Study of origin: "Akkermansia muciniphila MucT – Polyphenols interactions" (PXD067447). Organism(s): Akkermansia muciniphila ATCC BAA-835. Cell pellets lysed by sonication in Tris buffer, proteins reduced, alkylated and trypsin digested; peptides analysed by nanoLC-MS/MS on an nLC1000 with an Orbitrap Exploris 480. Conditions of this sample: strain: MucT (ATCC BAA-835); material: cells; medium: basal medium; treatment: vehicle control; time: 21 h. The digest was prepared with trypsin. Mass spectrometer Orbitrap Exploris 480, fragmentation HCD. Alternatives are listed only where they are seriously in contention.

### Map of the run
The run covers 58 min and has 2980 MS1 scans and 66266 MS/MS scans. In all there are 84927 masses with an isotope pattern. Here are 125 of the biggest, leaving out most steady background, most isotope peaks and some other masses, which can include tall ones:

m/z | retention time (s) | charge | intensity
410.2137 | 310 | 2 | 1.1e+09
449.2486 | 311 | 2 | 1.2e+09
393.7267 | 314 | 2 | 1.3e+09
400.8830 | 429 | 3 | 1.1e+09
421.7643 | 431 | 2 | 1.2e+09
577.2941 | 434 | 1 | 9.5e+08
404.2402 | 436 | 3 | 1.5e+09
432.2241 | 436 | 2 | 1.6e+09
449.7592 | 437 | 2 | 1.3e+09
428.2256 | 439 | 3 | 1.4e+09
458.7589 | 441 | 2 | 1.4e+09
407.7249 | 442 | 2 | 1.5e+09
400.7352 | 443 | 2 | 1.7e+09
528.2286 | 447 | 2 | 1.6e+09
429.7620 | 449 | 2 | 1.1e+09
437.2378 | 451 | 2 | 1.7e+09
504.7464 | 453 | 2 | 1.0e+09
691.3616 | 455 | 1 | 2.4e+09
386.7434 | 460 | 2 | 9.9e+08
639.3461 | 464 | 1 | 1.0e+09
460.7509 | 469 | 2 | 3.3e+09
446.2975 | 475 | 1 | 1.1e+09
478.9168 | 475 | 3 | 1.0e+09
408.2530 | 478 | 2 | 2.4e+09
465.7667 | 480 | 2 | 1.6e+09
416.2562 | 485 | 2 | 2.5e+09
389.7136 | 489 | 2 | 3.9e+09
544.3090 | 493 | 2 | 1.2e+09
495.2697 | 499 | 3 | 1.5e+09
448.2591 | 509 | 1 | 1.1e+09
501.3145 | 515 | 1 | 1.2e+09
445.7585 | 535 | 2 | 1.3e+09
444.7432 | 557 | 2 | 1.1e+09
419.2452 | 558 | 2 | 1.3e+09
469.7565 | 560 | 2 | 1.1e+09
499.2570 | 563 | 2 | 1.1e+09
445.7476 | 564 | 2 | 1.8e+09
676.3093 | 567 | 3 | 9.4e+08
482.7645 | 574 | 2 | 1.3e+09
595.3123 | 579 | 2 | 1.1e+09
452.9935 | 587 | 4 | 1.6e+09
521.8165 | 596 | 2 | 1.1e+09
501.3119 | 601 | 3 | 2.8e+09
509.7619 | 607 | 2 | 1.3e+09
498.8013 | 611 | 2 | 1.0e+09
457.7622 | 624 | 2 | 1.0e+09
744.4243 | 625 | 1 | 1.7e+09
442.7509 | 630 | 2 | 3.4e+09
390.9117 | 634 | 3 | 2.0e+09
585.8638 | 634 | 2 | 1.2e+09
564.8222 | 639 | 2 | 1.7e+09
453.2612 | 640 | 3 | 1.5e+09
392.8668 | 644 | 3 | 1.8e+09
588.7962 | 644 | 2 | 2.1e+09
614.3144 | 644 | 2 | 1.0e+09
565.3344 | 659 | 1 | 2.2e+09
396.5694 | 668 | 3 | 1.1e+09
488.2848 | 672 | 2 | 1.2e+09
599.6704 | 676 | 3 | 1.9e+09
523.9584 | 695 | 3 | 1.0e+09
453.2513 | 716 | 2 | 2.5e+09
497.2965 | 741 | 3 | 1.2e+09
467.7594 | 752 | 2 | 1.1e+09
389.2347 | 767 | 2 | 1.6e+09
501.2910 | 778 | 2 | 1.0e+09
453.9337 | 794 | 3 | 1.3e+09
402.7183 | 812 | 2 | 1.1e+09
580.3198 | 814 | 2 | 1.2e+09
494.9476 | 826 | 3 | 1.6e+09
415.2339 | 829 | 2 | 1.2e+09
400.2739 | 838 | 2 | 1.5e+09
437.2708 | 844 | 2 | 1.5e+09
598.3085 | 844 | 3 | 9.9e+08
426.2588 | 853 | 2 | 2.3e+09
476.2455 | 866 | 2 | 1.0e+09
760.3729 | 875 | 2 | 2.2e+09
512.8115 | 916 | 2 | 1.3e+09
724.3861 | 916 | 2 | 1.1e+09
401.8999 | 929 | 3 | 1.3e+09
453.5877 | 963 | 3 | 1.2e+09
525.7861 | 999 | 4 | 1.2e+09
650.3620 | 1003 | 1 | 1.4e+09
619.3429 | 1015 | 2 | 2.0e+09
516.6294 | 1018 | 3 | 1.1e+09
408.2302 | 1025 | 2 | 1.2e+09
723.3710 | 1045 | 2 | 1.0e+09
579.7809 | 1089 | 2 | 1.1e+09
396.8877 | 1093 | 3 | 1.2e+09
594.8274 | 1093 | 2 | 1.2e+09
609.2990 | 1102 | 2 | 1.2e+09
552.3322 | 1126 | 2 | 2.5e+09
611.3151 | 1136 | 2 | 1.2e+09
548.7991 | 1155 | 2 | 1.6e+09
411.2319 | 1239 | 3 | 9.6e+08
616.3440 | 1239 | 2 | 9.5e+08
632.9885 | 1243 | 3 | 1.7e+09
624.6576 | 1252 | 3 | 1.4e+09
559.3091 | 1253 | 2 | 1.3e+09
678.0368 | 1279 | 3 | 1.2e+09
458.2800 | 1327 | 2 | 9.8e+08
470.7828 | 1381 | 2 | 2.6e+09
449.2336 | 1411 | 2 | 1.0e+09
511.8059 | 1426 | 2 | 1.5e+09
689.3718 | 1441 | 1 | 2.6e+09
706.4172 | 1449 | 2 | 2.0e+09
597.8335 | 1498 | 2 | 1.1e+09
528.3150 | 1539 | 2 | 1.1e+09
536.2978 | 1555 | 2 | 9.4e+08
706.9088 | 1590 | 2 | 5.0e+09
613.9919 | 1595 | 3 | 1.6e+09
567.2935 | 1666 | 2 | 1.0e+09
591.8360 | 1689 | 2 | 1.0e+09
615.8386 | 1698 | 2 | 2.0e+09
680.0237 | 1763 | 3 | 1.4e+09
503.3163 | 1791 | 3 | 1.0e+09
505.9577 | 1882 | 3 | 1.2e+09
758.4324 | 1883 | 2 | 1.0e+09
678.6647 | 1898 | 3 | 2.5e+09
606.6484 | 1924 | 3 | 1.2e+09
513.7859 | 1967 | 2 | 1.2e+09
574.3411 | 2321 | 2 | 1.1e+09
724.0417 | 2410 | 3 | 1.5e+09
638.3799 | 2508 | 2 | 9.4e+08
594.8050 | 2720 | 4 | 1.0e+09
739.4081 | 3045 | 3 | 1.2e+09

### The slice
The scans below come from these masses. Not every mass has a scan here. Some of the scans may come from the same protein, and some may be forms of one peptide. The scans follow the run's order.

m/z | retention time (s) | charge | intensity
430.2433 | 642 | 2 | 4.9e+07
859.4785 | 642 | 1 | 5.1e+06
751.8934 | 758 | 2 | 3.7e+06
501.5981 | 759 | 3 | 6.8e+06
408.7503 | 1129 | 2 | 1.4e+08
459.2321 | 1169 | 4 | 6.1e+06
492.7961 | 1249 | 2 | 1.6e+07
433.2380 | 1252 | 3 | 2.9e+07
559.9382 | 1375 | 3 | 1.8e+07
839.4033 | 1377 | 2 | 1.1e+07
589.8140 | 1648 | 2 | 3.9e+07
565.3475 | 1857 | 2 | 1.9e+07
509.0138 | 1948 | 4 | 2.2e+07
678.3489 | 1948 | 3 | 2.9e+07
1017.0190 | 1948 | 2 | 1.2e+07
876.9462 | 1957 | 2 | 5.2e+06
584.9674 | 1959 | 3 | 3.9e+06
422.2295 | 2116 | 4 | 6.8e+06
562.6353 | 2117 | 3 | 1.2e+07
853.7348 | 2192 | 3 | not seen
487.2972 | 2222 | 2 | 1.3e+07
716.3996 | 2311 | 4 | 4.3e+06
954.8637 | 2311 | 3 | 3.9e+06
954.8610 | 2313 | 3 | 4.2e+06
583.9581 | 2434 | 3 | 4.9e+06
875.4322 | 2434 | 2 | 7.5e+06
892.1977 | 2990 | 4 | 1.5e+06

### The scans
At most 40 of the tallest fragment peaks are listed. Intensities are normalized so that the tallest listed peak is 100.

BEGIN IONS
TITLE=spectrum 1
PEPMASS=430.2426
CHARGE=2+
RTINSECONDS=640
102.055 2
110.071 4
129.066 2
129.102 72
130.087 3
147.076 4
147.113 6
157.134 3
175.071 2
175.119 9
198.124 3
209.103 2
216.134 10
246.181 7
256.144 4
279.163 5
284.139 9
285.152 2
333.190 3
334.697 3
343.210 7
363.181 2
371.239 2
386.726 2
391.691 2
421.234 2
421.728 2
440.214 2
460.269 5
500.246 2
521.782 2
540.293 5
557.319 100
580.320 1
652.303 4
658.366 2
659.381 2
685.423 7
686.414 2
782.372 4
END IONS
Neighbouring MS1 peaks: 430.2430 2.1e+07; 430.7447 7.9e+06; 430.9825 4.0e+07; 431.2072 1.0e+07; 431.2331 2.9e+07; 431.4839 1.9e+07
Interpreted peaks: 147.076: a2, 175.071: b2, 175.119: y1, 198.124: SK-18 internal, 216.134: SK internal, 256.144: PW-28 internal, 279.163: y4^2+, 284.139: PW internal, 285.152: b3-18, 334.697: y5-17^2+, 343.210: y5^2+, 386.726: y6^2+, 421.234: parent-18^2+, 421.728: parent-17^2+, 460.269: y3, 540.293: y4-17, 557.319: y4
Sequence: SSKPWVR
Chance of being right: 99%
Runners-up: n/a
Source protein: Fibronectin type-III domain-containing protein (Amuc_1593, B2ULM6)

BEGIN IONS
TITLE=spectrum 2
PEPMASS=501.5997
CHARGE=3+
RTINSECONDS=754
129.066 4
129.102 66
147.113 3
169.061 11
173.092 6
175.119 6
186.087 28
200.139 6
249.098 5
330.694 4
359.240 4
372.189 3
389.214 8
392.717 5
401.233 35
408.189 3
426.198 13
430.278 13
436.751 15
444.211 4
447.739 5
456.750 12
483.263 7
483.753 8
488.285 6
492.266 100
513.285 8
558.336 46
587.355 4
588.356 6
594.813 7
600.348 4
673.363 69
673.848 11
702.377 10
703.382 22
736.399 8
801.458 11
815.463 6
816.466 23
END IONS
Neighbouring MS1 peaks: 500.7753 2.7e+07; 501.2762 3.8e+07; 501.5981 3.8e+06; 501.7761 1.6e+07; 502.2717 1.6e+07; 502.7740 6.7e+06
Interpreted peaks: 129.102: a2, 175.119: y1, 513.285: y11^2+, 594.813: y12^2+, 673.848: y14^2+
Sequence: GVSAYGAQGPAAAARR
Chance of being right: 90%
Runners-up: n/a
Source protein: Fibronectin type-III domain-containing protein (Amuc_1593, B2ULM6)

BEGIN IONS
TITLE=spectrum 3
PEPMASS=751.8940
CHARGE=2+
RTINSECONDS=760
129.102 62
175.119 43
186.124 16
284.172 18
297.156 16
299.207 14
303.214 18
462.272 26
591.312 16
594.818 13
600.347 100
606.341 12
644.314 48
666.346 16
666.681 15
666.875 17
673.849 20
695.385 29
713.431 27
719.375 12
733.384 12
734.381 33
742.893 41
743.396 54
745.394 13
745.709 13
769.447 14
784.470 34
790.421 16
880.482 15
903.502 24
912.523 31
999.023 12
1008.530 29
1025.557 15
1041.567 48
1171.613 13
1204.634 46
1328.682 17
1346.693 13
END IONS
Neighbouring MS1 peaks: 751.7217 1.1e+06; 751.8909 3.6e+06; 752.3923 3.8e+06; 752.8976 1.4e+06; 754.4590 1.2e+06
Same neutral mass as scan 2, in a different charge state and at about the same time. The peaks in common include scan 2's y1, y12^2+ and y14^2+.
Interpreted peaks: 129.102: a2, 175.119: y1, 297.156: b4-18, 594.818: y12^2+, 673.849: y14^2+, 695.385: y7-17, 742.893: parent-18^2+, 743.396: parent-18^2+ isotope, 769.447: y8, 880.482: y9-17, 1008.530: y11-17, 1025.557: y11, 1171.613: y12-17, 1328.682: b15, 1346.693: y14
Sequence: GVSAYGAQGPAAAARR
Chance of being right: 90%
Runners-up: n/a
Source protein: Fibronectin type-III domain-containing protein (Amuc_1593, B2ULM6)

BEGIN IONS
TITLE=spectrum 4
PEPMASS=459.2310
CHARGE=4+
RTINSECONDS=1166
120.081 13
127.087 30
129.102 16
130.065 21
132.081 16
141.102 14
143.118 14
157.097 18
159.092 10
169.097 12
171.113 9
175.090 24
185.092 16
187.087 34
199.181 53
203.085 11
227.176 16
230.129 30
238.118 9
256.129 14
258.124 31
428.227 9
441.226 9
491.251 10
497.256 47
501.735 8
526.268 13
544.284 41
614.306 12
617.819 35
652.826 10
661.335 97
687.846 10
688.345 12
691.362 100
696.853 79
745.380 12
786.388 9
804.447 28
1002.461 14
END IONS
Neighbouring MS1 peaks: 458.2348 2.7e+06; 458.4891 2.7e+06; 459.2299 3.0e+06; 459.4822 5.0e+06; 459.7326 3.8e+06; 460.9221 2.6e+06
Interpreted peaks: 120.081: imm F, 141.102: PA-28 internal, 157.097: SP-28 internal, 159.092: imm W, 169.097: PA internal, 185.092: SP internal, 230.129: a2, 238.118: SPA-18 internal, 256.129: SPA internal, 258.124: b2, 441.226: y12^3+, 497.256: y14^3+, 526.268: y15^3+, 544.284: y10^2+, 617.819: y11^2+, 652.826: y12-17^2+, 661.335: y12^2+, 687.846: y13-18^2+, 688.345: y13-17^2+, 696.853: y13^2+, 745.380: y14^2+
Sequence: AWSPASFGDGKSPSQRR
Chance of being right: 90%
Runners-up: n/a
Source protein: Fibronectin type-III domain-containing protein (Amuc_1593, B2ULM6)
Further peaks fit a co-eluting peptide: AMAVSETAWGSHK [z=3] - 203.085: b2, 428.227: y4, 614.306: y5, 786.388: y7, 1002.461: y9

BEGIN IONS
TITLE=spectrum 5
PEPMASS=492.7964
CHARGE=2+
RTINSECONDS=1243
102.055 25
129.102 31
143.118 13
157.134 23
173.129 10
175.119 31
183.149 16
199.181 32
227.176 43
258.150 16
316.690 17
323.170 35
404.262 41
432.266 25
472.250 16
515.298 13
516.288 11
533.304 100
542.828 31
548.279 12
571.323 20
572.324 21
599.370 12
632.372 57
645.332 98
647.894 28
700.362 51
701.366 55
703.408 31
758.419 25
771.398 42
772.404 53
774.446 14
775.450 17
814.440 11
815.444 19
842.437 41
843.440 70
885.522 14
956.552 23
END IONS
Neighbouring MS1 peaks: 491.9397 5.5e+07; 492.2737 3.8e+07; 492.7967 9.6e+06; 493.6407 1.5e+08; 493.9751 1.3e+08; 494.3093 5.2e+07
Interpreted peaks: 175.119: y1, 199.181: a2, 227.176: b2, 323.170: y6^2+, 548.279: y5, 645.332: y6, 758.419: y7
Sequence: ILLPGSQTR
Chance of being right: 98%
Runners-up: n/a
Source protein: Fibronectin type-III domain-containing protein (Amuc_1593, B2ULM6)
Further peaks fit a co-eluting peptide: SIRDVEAAVETKR [z=3] - 404.262: y3, 472.250: b4, 533.304: y4, 571.323: b5, 632.372: y5, 700.362: b6, 703.408: y6, 771.398: b7, 774.446: y7, 842.437: b8

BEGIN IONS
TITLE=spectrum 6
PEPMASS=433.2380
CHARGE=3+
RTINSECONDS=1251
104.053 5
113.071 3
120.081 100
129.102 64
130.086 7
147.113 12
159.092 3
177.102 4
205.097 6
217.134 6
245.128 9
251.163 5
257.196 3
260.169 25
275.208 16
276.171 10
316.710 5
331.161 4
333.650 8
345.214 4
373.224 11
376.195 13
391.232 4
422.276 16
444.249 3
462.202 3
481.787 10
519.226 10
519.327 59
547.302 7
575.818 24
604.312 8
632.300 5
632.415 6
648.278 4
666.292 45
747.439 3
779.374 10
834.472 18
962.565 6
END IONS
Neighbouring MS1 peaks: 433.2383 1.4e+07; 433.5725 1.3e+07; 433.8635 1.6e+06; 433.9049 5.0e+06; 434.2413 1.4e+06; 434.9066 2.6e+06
Interpreted peaks: 104.053: imm M, 120.081: imm F, 129.102: y1-18, 130.086: y1-17, 147.113: y1, 177.102: a2, 205.097: b2, 217.134: PF-28 internal, 245.128: PF internal, 257.196: y2-18, 260.169: y4^2+, 275.208: y2, 276.171: FK internal, 316.710: y5^2+, 331.161: KSD internal, 333.650: b6^2+, 373.224: PFK internal, 422.276: y3, 444.249: KSDL internal, 462.202: MKSD internal, 481.787: y8^2+, 519.327: y4, 547.302: y9^2+, 575.818: y10^2+, 632.415: y5, 648.278: b6-18, 666.292: b6, 747.439: y6, 779.374: b7, 834.472: y7, 962.565: y8
Sequence: FGMKSDLPFKK
Chance of being right: 99%
Runners-up: n/a
Source protein: NADH-quinone oxidoreductase subunit H (nuoH, B2ULY6)

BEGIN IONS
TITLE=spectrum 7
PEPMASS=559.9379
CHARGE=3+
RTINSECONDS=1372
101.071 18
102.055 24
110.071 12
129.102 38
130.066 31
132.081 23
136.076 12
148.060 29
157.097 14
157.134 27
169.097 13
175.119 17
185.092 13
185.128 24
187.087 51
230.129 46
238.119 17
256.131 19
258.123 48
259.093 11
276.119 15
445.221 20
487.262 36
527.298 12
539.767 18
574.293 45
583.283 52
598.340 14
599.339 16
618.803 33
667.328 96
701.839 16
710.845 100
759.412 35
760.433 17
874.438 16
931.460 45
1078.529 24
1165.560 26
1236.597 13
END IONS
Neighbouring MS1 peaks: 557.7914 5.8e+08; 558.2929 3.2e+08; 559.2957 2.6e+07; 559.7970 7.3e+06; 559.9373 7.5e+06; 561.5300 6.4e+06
Relative to scan 4, this peptide measures about 156.10 Da lighter. The peaks in common include that scan's b2. Shifted by that mass, divided by the ion's charge: that scan's y11^2+ to 539.767 (y10^2+ here), y12^2+ to 583.283 (y11^2+ here), y13^2+ to 618.803 (y12^2+ here), y14^2+ to 667.328 (y13^2+ here), y14^3+ to 445.221 (y13^3+ here).
Interpreted peaks: 101.071: imm Q, 157.097: SP-28 internal, 169.097: PA internal, 175.119: y1, 185.092: SP internal, 230.129: a2, 238.119: SPA-18 internal, 256.131: SPA internal, 258.123: b2, 445.221: y13^3+, 487.262: y4, 539.767: y10^2+, 574.293: y5, 583.283: y11^2+, 618.803: y12^2+, 667.328: y13^2+, 701.839: y14-18^2+, 710.845: y14^2+, 759.412: y7, 874.438: y8, 931.460: y9, 1078.529: y10, 1165.560: y11, 1236.597: y12
Sequence: AWSPASFGDGKSPSQR
Chance of being right: 99%
Runners-up: n/a
Source protein: Fibronectin type-III domain-containing protein (Amuc_1593, B2ULM6)

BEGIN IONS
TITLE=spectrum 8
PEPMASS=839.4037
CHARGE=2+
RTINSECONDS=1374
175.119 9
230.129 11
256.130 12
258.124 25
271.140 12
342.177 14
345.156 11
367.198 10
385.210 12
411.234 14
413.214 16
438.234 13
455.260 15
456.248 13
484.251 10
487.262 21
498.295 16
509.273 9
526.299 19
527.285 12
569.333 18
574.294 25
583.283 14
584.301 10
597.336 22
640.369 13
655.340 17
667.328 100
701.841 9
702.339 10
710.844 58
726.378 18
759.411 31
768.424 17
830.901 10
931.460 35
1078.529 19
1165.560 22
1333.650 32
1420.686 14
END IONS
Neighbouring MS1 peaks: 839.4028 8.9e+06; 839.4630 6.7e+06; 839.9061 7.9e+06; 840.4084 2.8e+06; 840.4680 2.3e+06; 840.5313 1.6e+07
The same neutral mass as scan 7, in a different charge state and at about the same time. Shared peaks include scan 7's y5, y7, y9, y10, y11, y11^2+, y13^2+ and y14^2+.
Interpreted peaks: 175.119: y1, 230.129: a2, 256.130: SPA internal, 258.124: b2, 345.156: b3, 487.262: y4, 574.294: y5, 583.283: y11^2+, 667.328: y13^2+, 701.841: y14-18^2+, 702.339: y14-18^2+ isotope, 710.844: y14^2+, 759.411: y7, 931.460: y9, 1078.529: y10, 1165.560: y11, 1333.650: y13, 1420.686: y14
Sequence: AWSPASFGDGKSPSQR
Chance of being right: 99%
Runners-up: n/a
Source protein: Fibronectin type-III domain-containing protein (Amuc_1593, B2ULM6)

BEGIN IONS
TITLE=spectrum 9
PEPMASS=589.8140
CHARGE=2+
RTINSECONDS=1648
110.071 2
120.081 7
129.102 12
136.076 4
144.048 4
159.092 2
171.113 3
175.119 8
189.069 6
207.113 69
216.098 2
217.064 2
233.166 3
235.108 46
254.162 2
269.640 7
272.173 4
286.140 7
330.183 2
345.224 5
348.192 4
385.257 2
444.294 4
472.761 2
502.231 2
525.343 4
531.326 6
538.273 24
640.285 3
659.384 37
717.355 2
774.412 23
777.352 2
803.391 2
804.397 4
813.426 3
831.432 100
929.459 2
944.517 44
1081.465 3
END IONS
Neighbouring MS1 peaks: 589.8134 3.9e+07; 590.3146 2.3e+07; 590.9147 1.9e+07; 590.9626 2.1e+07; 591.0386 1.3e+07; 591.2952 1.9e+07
Interpreted peaks: 120.081: imm F, 171.113: LG internal, 175.119: y1, 207.113: a2, 216.098: AGS internal, 235.108: b2, 286.140: LGD internal, 330.183: b3-18, 345.224: y3, 348.192: b3, 444.294: y4, 472.761: y10^2+, 502.231: b5-18, 531.326: y5, 659.384: y7, 774.412: y8, 813.426: y9-18, 831.432: y9, 944.517: y10
Sequence: SFLGDAGSVAVR
Chance of being right: 99%
Runners-up: n/a
Source protein: Fibronectin type-III domain-containing protein (Amuc_1593, B2ULM6)

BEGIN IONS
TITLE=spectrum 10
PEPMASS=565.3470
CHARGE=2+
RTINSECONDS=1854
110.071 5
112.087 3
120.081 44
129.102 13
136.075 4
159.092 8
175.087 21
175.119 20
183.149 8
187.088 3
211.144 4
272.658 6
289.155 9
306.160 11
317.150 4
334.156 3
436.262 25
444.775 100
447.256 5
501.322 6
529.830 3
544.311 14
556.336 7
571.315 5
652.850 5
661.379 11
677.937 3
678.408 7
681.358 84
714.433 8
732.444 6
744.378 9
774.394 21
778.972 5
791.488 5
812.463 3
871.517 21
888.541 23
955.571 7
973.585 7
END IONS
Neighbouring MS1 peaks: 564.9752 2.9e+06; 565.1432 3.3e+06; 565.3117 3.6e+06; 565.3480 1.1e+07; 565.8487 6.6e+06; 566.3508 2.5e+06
Interpreted peaks: 112.087: imm R-17, 120.081: imm F, 175.119: y1, 183.149: IP-28 internal, 211.144: IP internal, 436.262: y7-17^2+, 444.775: y7^2+, 501.322: y8^2+, 529.830: y9^2+, 556.336: parent-18^2+, 661.379: y5-17, 678.408: y5, 714.433: PLSIFR internal, 791.488: y6, 871.517: y7-17, 888.541: y7, 955.571: b9
Sequence: AGIPLSIFRR
Chance of being right: 99%
Runners-up: n/a
Source protein: NADH-quinone oxidoreductase subunit H (nuoH, B2ULY6)

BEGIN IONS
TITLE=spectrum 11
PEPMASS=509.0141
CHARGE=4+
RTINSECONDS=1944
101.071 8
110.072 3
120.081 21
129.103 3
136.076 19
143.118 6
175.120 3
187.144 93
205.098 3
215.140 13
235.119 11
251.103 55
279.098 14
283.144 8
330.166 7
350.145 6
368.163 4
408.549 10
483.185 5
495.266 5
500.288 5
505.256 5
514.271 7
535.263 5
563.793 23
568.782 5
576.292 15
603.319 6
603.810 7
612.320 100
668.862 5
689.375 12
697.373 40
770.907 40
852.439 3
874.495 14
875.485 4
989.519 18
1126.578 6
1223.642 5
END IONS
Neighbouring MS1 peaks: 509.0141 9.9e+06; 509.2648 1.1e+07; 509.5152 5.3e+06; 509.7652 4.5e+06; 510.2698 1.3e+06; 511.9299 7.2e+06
Interpreted peaks: 110.072: imm H, 120.081: imm F, 136.076: imm Y, 175.120: y1, 187.144: a2, 205.098: FG internal, 215.140: b2, 235.119: PH internal, 251.103: DY-28 internal, 279.098: DY internal, 330.166: b3, 350.145: PHD internal, 368.163: YFG internal, 408.549: y11^3+, 483.185: DYFG internal, 495.266: y9^2+, 505.256: y4, 514.271: y14^3+, 535.263: PHDGK internal, 563.793: y10^2+, 576.292: y5, 603.319: y11-18^2+, 603.810: y11-17^2+, 612.320: y11^2+, 668.862: y12^2+, 689.375: y6, 697.373: y13^2+, 770.907: y14^2+, 852.439: y15^2+, 874.495: y8, 989.519: y9, 1126.578: y10, 1223.642: y11
Sequence: TLDYFGLPHDGKIANLCR
Chance of being right: 99%
Runners-up: n/a
Source protein: NADH-quinone oxidoreductase subunit H (nuoH, B2ULY6)

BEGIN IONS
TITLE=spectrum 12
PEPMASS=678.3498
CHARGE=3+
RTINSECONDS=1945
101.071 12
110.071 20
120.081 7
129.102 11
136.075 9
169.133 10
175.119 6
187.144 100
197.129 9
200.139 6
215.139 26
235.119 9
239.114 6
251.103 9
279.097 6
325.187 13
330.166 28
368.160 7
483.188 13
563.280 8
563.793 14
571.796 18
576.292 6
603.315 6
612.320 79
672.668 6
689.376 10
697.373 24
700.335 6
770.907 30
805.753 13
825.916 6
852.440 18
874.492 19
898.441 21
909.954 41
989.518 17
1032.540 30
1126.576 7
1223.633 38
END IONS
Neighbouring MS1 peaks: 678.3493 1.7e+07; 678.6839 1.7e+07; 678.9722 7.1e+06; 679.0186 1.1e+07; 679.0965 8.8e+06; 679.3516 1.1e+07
The same neutral mass as scan 11, in a different charge state and at about the same time. The peaks in common include scan 11's y9, y10, y10^2+, y11, y11^2+, y13^2+, y14^2+ and y15^2+.
Interpreted peaks: 110.071: imm H, 120.081: imm F, 136.075: imm Y, 175.119: y1, 187.144: a2, 197.129: b2-18, 215.139: b2, 235.119: PH internal, 251.103: DY-28 internal, 279.097: DY internal, 330.166: b3, 368.160: YFG internal, 483.188: DYFG internal, 563.793: y10^2+, 576.292: y5, 603.315: y11-18^2+, 612.320: y11^2+, 672.668: parent-17^3+, 689.376: y6, 697.373: y13^2+, 770.907: y14^2+, 852.440: y15^2+, 874.492: y8, 909.954: y16^2+, 989.518: y9, 1126.576: y10, 1223.633: y11
Sequence: TLDYFGLPHDGKIANLCR
Chance of being right: 99%
Runners-up: n/a
Source protein: NADH-quinone oxidoreductase subunit H (nuoH, B2ULY6)

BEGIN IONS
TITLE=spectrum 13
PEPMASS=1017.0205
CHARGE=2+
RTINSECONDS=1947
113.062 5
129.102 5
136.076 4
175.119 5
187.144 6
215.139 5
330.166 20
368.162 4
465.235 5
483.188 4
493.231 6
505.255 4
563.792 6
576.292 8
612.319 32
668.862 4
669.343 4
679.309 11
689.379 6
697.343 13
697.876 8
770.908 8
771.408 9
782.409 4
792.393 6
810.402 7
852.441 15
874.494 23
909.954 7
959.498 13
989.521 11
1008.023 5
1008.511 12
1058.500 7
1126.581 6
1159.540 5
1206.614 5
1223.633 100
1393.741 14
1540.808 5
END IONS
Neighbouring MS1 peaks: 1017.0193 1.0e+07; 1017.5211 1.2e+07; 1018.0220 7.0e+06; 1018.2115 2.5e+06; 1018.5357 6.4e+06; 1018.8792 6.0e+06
Same neutral mass as scan 11, at another charge and at about the same time. The peaks in common include that scan's y9, y10, y10^2+, y11, y11^2+, y12^2+, y14^2+ and y15^2+.
Interpreted peaks: 136.076: imm Y, 175.119: y1, 187.144: a2, 215.139: b2, 330.166: b3, 368.162: YFG internal, 465.235: a4, 483.188: DYFG internal, 493.231: b4, 505.255: y4, 563.792: y10^2+, 576.292: y5, 612.319: y11^2+, 668.862: y12^2+, 679.309: b6-18, 689.379: y6, 770.908: y14^2+, 771.408: y14^2+ isotope, 782.409: a7, 792.393: b7-18, 810.402: b7, 852.441: y15^2+, 874.494: y8, 909.954: y16^2+, 989.521: y9, 1008.511: parent-17^2+, 1126.581: y10, 1159.540: b10, 1206.614: y11-17, 1223.633: y11, 1393.741: y13, 1540.808: y14
Sequence: TLDYFGLPHDGKIANLCR
Chance of being right: 99%
Runners-up: n/a
Source protein: NADH-quinone oxidoreductase subunit H (nuoH, B2ULY6)

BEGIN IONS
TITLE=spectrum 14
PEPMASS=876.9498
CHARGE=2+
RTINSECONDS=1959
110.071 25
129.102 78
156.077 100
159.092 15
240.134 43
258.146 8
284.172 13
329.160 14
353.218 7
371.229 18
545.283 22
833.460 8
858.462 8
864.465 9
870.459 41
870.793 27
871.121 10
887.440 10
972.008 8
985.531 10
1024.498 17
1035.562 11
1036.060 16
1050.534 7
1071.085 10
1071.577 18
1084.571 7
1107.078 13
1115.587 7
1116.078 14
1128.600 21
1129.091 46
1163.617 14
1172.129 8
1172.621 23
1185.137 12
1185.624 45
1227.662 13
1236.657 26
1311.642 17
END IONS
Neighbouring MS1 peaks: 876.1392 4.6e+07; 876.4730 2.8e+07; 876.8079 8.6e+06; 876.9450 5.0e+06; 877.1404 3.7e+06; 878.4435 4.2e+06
Interpreted peaks: 110.071: imm H, 159.092: imm W, 329.160: b3, 545.283: y4, 887.440: y7, 1024.498: y8, 1311.642: y11
Sequence: AAWISTVHNIDWPSR
Chance of being right: 90%
Runners-up: n/a
Source protein: Fibronectin type-III domain-containing protein (Amuc_1593, B2ULM6)

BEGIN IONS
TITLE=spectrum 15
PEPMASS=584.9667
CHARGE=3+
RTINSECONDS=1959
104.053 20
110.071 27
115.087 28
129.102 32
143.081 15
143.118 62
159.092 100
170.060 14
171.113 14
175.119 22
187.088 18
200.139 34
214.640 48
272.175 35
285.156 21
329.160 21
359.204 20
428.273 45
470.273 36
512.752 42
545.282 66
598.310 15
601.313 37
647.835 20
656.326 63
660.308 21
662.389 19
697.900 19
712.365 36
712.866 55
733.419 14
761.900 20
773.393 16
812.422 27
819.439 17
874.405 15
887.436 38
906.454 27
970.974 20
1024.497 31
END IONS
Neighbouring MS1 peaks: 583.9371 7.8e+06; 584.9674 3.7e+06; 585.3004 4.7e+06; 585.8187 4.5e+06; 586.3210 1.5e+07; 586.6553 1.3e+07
The same neutral mass as scan 14, in a different charge state and at about the same time. The peaks in common include that scan's b3, y4, y7 and y8.
Interpreted peaks: 110.071: imm H, 115.087: a2, 143.081: b2, 159.092: imm W, 175.119: y1, 329.160: b3, 359.204: y3, 512.752: y8^2+, 545.282: y4, 656.326: y11^2+, 660.308: y5, 712.866: y12^2+, 773.393: y6, 887.436: y7, 1024.497: y8
Sequence: AAWISTVHNIDWPSR
Chance of being right: 99%
Runners-up: n/a
Source protein: Fibronectin type-III domain-containing protein (Amuc_1593, B2ULM6)

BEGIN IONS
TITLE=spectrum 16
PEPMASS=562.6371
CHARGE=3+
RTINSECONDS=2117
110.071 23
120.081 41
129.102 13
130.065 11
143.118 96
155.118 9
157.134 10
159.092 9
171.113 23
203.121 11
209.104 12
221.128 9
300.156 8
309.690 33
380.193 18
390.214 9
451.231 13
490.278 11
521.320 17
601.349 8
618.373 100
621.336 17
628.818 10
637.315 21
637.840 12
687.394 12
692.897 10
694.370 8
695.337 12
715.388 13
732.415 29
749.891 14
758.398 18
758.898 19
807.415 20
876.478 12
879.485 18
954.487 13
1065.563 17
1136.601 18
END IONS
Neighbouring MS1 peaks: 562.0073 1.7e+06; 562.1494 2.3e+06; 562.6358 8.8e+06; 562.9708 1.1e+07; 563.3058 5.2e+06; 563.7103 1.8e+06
Interpreted peaks: 110.071: imm H, 120.081: imm F, 129.102: y1-18, 143.118: a2, 159.092: imm W, 171.113: b2, 209.104: HA internal, 300.156: b3, 309.690: y5^2+, 380.193: ELH internal, 451.231: ELHA internal, 521.320: y4, 601.349: y5-17, 618.373: y5, 621.336: b6, 628.818: y10-17^2+, 715.388: y6-17, 732.415: y6, 749.891: y12-17^2+, 758.398: y12^2+, 758.898: y12^2+ isotope, 807.415: b7, 879.485: y7, 954.487: b8, 1065.563: y8, 1136.601: y9
Sequence: GIELHAWFNPFRAK
Chance of being right: 99%
Runners-up: n/a
Source protein: Fibronectin type-III domain-containing protein (Amuc_1593, B2ULM6)

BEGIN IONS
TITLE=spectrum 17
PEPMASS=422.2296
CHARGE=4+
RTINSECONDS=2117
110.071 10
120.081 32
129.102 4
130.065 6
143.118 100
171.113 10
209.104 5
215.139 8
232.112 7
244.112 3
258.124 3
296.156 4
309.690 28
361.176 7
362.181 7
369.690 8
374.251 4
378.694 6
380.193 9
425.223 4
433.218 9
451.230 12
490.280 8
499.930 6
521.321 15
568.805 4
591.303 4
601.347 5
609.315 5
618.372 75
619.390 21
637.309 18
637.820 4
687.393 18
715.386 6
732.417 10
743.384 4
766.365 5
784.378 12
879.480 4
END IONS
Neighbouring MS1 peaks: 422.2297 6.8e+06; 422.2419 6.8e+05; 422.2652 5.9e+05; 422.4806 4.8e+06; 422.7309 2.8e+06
Same neutral mass as scan 16, in a different charge state and at about the same time. Shared peaks include scan 16's b2, y4, y5, y5^2+, y6 and y7.
Interpreted peaks: 110.071: imm H, 120.081: imm F, 129.102: y1-18, 143.118: a2, 171.113: b2, 209.104: HA internal, 258.124: AW internal, 309.690: y5^2+, 362.181: ELH-18 internal, 374.251: y3, 380.193: ELH internal, 425.223: y10^3+, 451.230: ELHA internal, 521.321: y4, 568.805: y9^2+, 601.347: y5-17, 618.372: y5, 715.386: y6-17, 732.417: y6, 879.480: y7
Sequence: GIELHAWFNPFRAK
Chance of being right: 99%
Runners-up: n/a
Source protein: Fibronectin type-III domain-containing protein (Amuc_1593, B2ULM6)

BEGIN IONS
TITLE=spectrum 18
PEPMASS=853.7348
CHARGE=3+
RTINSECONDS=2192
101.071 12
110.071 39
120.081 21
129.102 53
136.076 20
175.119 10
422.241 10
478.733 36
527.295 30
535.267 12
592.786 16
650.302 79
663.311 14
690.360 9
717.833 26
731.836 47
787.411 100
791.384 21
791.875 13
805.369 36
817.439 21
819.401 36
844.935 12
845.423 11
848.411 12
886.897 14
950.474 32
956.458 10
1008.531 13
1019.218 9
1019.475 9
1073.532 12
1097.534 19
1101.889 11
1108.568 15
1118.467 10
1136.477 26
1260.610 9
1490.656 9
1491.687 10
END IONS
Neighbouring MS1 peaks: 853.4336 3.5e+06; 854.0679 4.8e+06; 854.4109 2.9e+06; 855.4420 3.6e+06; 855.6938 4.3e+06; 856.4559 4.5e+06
Interpreted peaks: 110.071: imm H, 120.081: imm F, 136.076: imm Y, 175.119: y1, 478.733: b8^2+, 527.295: y5, 592.786: b10^2+, 650.302: b11^2+, 663.311: b5, 690.360: y6, 731.836: b12^2+, 787.411: y7, 805.369: b13^2+, 819.401: b7, 886.897: b14^2+, 950.474: y8, 956.458: b8, 1097.534: y9, 1260.610: y10, 1490.656: y12
Sequence: RYDIDGVHLDDYFYPYPTPGR
Chance of being right: 99%
Runners-up: n/a
Source protein: Fibronectin type-III domain-containing protein (Amuc_1593, B2ULM6)

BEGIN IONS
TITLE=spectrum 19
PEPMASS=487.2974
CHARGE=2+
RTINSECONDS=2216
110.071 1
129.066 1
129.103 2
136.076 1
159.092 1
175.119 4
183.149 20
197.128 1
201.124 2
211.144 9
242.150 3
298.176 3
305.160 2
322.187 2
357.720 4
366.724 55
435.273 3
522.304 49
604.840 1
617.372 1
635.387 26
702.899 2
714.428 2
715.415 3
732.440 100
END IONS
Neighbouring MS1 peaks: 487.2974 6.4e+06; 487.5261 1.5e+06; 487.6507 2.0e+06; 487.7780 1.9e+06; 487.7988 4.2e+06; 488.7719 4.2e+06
Relative to scan 10, this peptide measures about 156.10 Da lighter. Shared peaks include scan 10's y1. Shifted by that mass, divided by the ion's charge: that scan's y5 to 522.304 (y4 here), y6 to 635.387 (y5 here), y7 to 732.440 (y6 here), y7^2+ to 366.724 (y6^2+ here).
Interpreted peaks: 129.066: b2, 175.119: y1, 183.149: IP-28 internal, 201.124: LS internal, 211.144: IP internal, 242.150: b3, 298.176: PLS internal, 305.160: y2-17, 322.187: y2, 357.720: y6-18^2+, 366.724: y6^2+, 435.273: y3, 522.304: y4, 617.372: y5-18, 635.387: y5, 714.428: y6-18, 715.415: y6-17, 732.440: y6
Sequence: AGIPLSIFR
Chance of being right: 99%
Runners-up: n/a
Source protein: NADH-quinone oxidoreductase subunit H (nuoH, B2ULY6)

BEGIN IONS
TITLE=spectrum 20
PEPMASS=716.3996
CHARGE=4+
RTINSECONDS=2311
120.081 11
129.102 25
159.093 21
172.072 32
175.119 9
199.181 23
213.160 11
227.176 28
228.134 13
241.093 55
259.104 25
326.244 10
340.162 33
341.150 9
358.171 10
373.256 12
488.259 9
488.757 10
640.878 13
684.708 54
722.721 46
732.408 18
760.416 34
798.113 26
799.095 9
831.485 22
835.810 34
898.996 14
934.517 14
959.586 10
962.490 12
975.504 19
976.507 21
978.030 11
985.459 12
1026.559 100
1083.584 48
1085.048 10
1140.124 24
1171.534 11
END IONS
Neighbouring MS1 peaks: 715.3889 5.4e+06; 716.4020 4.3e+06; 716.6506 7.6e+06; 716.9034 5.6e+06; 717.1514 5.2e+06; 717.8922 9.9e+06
Interpreted peaks: 172.072: b2, 175.119: y1, 199.181: LL-28 internal, 213.160: VL internal, 227.176: LL internal, 228.134: IN internal, 241.093: b3-18, 259.104: b3, 326.244: VLL internal, 340.162: b4-18, 341.150: b4-17, 358.171: b4, 373.256: y3, 640.878: y11^2+, 684.708: y19^3+, 722.721: y20^3+, 732.408: y6, 760.416: y21^3+, 798.113: y22^3+, 831.485: y7, 835.810: y23^3+, 898.996: y16^2+, 934.517: y17^2+, 959.586: y8, 978.030: y18^2+, 1026.559: y19^2+, 1083.584: y20^2+, 1140.124: y21^2+
Sequence: NGSVLLINPSASASRDHALKVIMDVVR
Chance of being right: 99%
Runners-up: n/a
Source protein: Fibronectin type-III domain-containing protein (Amuc_1593, B2ULM6)

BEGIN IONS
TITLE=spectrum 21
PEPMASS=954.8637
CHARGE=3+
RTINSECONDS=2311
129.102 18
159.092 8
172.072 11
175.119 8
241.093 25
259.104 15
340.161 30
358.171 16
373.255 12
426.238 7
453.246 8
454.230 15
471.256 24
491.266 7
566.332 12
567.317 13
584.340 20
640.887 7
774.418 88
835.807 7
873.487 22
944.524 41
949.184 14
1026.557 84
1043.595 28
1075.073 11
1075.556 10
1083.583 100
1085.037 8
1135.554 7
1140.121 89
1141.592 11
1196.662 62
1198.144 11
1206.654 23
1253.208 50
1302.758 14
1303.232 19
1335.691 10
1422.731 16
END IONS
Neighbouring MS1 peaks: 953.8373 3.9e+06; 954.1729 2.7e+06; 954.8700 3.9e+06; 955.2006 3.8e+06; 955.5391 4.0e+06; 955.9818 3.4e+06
The same neutral mass as scan 20, at another charge and at about the same time. Shared peaks include that scan's b3, b4, y1, y3, y11^2+, y19^2+, y20^2+ and y21^2+.
Interpreted peaks: 172.072: b2, 175.119: y1, 241.093: b3-18, 259.104: b3, 340.161: b4-18, 358.171: b4, 373.255: y3, 453.246: b5-18, 454.230: b5-17, 471.256: b5, 566.332: b6-18, 567.317: b6-17, 584.340: b6, 640.887: y11^2+, 949.184: parent-17^3+, 1026.557: y19^2+, 1075.073: y20-17^2+, 1083.583: y20^2+, 1140.121: y21^2+, 1196.662: y22^2+, 1206.654: b13-18, 1253.208: y23^2+
Sequence: NGSVLLINPSASASRDHALKVIMDVVR
Chance of being right: 90%
Runners-up: n/a
Source protein: Fibronectin type-III domain-containing protein (Amuc_1593, B2ULM6)

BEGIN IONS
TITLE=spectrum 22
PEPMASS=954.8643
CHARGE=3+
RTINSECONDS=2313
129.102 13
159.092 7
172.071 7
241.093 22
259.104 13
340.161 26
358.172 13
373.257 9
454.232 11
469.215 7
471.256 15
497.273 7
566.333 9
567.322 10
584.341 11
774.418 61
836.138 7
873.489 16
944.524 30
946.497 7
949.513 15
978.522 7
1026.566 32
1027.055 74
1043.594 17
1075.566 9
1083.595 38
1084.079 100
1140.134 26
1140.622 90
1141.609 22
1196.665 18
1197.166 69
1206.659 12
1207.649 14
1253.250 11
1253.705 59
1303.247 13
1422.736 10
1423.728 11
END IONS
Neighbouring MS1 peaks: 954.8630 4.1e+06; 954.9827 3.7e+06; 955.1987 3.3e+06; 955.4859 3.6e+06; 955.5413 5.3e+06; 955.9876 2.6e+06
The same neutral mass as scan 20, at another charge and at about the same time. Recurring here: that scan's b2, b3, b4, y3, y19^2+, y20^2+ and y21^2+.
Interpreted peaks: 172.071: b2, 241.093: b3-18, 259.104: b3, 340.161: b4-18, 358.172: b4, 373.257: y3, 454.232: b5-17, 471.256: b5, 566.333: b6-18, 567.322: b6-17, 584.341: b6, 978.522: b10-17, 1026.566: y19^2+, 1083.595: y20^2+, 1140.134: y21^2+, 1196.665: y22^2+, 1206.659: b13-18, 1207.649: b13-17
Sequence: NGSVLLINPSASASRDHALKVIMDVVR
Chance of being right: 90%
Runners-up: n/a
Source protein: Fibronectin type-III domain-containing protein (Amuc_1593, B2ULM6)

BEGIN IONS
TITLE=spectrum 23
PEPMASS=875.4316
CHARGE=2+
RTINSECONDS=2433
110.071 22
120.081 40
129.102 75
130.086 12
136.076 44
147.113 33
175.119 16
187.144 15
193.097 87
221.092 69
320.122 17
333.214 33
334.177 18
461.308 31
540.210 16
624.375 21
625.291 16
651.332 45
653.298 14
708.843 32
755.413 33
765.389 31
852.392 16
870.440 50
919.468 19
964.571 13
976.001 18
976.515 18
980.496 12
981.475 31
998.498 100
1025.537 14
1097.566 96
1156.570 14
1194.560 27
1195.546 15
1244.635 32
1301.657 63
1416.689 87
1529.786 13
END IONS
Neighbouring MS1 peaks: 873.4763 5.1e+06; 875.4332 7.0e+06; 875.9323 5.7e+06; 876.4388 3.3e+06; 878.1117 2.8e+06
Interpreted peaks: 120.081: imm F, 129.102: y1-18, 130.086: y1-17, 136.076: imm Y, 147.113: y1, 193.097: a2, 221.092: b2, 320.122: DGF internal, 333.214: y3, 334.177: b3, 461.308: y4, 624.375: y5, 651.332: y11^2+, 653.298: b6, 708.843: y12^2+, 755.413: y6, 765.389: y13^2+, 870.440: y7, 980.496: y8-18, 981.475: y8-17, 998.498: y8, 1097.566: y9, 1244.635: y10, 1301.657: y11, 1416.689: y12
Sequence: GYIDGFVQDMYKSVK
Chance of being right: 99%
Runners-up: n/a
Source protein: Fibronectin type-III domain-containing protein (Amuc_1593, B2ULM6)

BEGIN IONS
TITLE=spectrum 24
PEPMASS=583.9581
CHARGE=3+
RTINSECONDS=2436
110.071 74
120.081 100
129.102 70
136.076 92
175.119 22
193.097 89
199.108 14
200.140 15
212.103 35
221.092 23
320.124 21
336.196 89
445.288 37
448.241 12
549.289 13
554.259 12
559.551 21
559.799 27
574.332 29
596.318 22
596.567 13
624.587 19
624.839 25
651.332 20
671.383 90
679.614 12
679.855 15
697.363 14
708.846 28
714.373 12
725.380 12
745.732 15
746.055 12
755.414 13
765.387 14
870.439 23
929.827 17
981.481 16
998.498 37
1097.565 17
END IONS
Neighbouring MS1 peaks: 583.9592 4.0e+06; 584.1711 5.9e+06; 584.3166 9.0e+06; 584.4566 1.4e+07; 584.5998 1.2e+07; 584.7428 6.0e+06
Same neutral mass as scan 23, in a different charge state and at about the same time. The peaks in common include that scan's b2, y6, y7, y8, y9, y11^2+, y12^2+ and y13^2+.
Interpreted peaks: 120.081: imm F, 129.102: y1-18, 136.076: imm Y, 193.097: a2, 221.092: b2, 320.124: DGF internal, 549.289: y9^2+, 651.332: y11^2+, 708.846: y12^2+, 755.414: y6, 765.387: y13^2+, 870.439: y7, 981.481: y8-17, 998.498: y8, 1097.565: y9
Sequence: GYIDGFVQDMYKSVK
Chance of being right: 99%
Runners-up: n/a
Source protein: Fibronectin type-III domain-containing protein (Amuc_1593, B2ULM6)

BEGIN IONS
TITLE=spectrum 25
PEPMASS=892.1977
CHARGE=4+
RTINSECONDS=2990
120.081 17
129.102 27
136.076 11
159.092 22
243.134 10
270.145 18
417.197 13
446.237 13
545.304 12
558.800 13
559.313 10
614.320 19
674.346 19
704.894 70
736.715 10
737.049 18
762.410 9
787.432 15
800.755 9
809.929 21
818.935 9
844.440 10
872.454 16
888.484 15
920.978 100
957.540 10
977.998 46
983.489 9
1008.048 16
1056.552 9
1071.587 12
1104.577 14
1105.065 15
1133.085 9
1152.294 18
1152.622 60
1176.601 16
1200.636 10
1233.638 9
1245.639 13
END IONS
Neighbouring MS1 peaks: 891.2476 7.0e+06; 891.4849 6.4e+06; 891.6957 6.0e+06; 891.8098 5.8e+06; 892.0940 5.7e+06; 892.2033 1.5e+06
Interpreted peaks: 120.081: imm F, 136.076: imm Y, 159.092: imm W, 243.134: LE internal, 270.145: b3-18, 417.197: b4, 614.320: y16^3+, 704.894: y12^2+, 736.715: y20^3+, 737.049: y20^3+ isotope, 762.410: y13^2+, 872.454: y15^2+, 920.978: y16^2+, 977.998: y17^2+, 1104.577: y20^2+, 1133.085: y21^2+, 1176.601: y22^2+
Sequence: SSLEPWSQWLSGPGVNPGYDPLAFAIQEAHRR
Chance of being right: 90%
Runners-up: n/a
Source protein: Fibronectin type-III domain-containing protein (Amuc_1593, B2ULM6)

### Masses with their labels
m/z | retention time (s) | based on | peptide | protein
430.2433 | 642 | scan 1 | SSKPWVR | Fibronectin type-III domain-containing protein (B2ULM6)
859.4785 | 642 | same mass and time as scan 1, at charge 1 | SSKPWVR | Fibronectin type-III domain-containing protein (B2ULM6)
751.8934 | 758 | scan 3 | GVSAYGAQGPAAAARR | Fibronectin type-III domain-containing protein (B2ULM6)
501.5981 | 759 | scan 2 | GVSAYGAQGPAAAARR | Fibronectin type-III domain-containing protein (B2ULM6)
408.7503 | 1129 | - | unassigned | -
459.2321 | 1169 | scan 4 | AWSPASFGDGKSPSQRR | Fibronectin type-III domain-containing protein (B2ULM6)
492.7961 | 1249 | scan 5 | ILLPGSQTR | Fibronectin type-III domain-containing protein (B2ULM6)
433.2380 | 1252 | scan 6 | FGMKSDLPFKK | nuoH
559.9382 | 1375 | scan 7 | AWSPASFGDGKSPSQR | Fibronectin type-III domain-containing protein (B2ULM6)
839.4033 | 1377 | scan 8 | AWSPASFGDGKSPSQR | Fibronectin type-III domain-containing protein (B2ULM6)
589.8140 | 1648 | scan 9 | SFLGDAGSVAVR | Fibronectin type-III domain-containing protein (B2ULM6)
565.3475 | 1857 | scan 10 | AGIPLSIFRR | nuoH
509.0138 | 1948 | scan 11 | TLDYFGLPHDGKIANLCR | nuoH
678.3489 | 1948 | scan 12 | TLDYFGLPHDGKIANLCR | nuoH
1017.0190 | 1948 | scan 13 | TLDYFGLPHDGKIANLCR | nuoH
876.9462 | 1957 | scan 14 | AAWISTVHNIDWPSR | Fibronectin type-III domain-containing protein (B2ULM6)
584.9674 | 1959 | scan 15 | AAWISTVHNIDWPSR | Fibronectin type-III domain-containing protein (B2ULM6)
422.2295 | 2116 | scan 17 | GIELHAWFNPFRAK | Fibronectin type-III domain-containing protein (B2ULM6)
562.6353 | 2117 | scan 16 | GIELHAWFNPFRAK | Fibronectin type-III domain-containing protein (B2ULM6)
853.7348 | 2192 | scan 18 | RYDIDGVHLDDYFYPYPTPGR | Fibronectin type-III domain-containing protein (B2ULM6)
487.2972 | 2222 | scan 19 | AGIPLSIFR | nuoH
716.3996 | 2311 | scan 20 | NGSVLLINPSASASRDHALKVIMDVVR | Fibronectin type-III domain-containing protein (B2ULM6)
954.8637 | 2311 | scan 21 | NGSVLLINPSASASRDHALKVIMDVVR | Fibronectin type-III domain-containing protein (B2ULM6)
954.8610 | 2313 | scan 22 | NGSVLLINPSASASRDHALKVIMDVVR | Fibronectin type-III domain-containing protein (B2ULM6)
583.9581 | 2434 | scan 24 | GYIDGFVQDMYKSVK | Fibronectin type-III domain-containing protein (B2ULM6)
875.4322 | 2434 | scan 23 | GYIDGFVQDMYKSVK | Fibronectin type-III domain-containing protein (B2ULM6)
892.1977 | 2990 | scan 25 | SSLEPWSQWLSGPGVNPGYDPLAFAIQEAHRR | Fibronectin type-III domain-containing protein (B2ULM6)

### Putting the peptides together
- Scans 1, 2, 3, 4, 5, 7, 8, 9, 14, 15, 16, 17, 18, 20, 21, 22, 23, 24 and 25: 12 peptides of Fibronectin type-III domain-containing protein (Amuc_1593, B2ULM6). These scans cover residues 40-54, 95-140, 163-249, 445-453 and 459-486 of its 486 residues.
- Scans 6, 10, 11, 12, 13 and 19: 4 peptides of NADH-quinone oxidoreductase subunit H (nuoH, B2ULY6). These scans cover residues 62-100 of its 422 residues.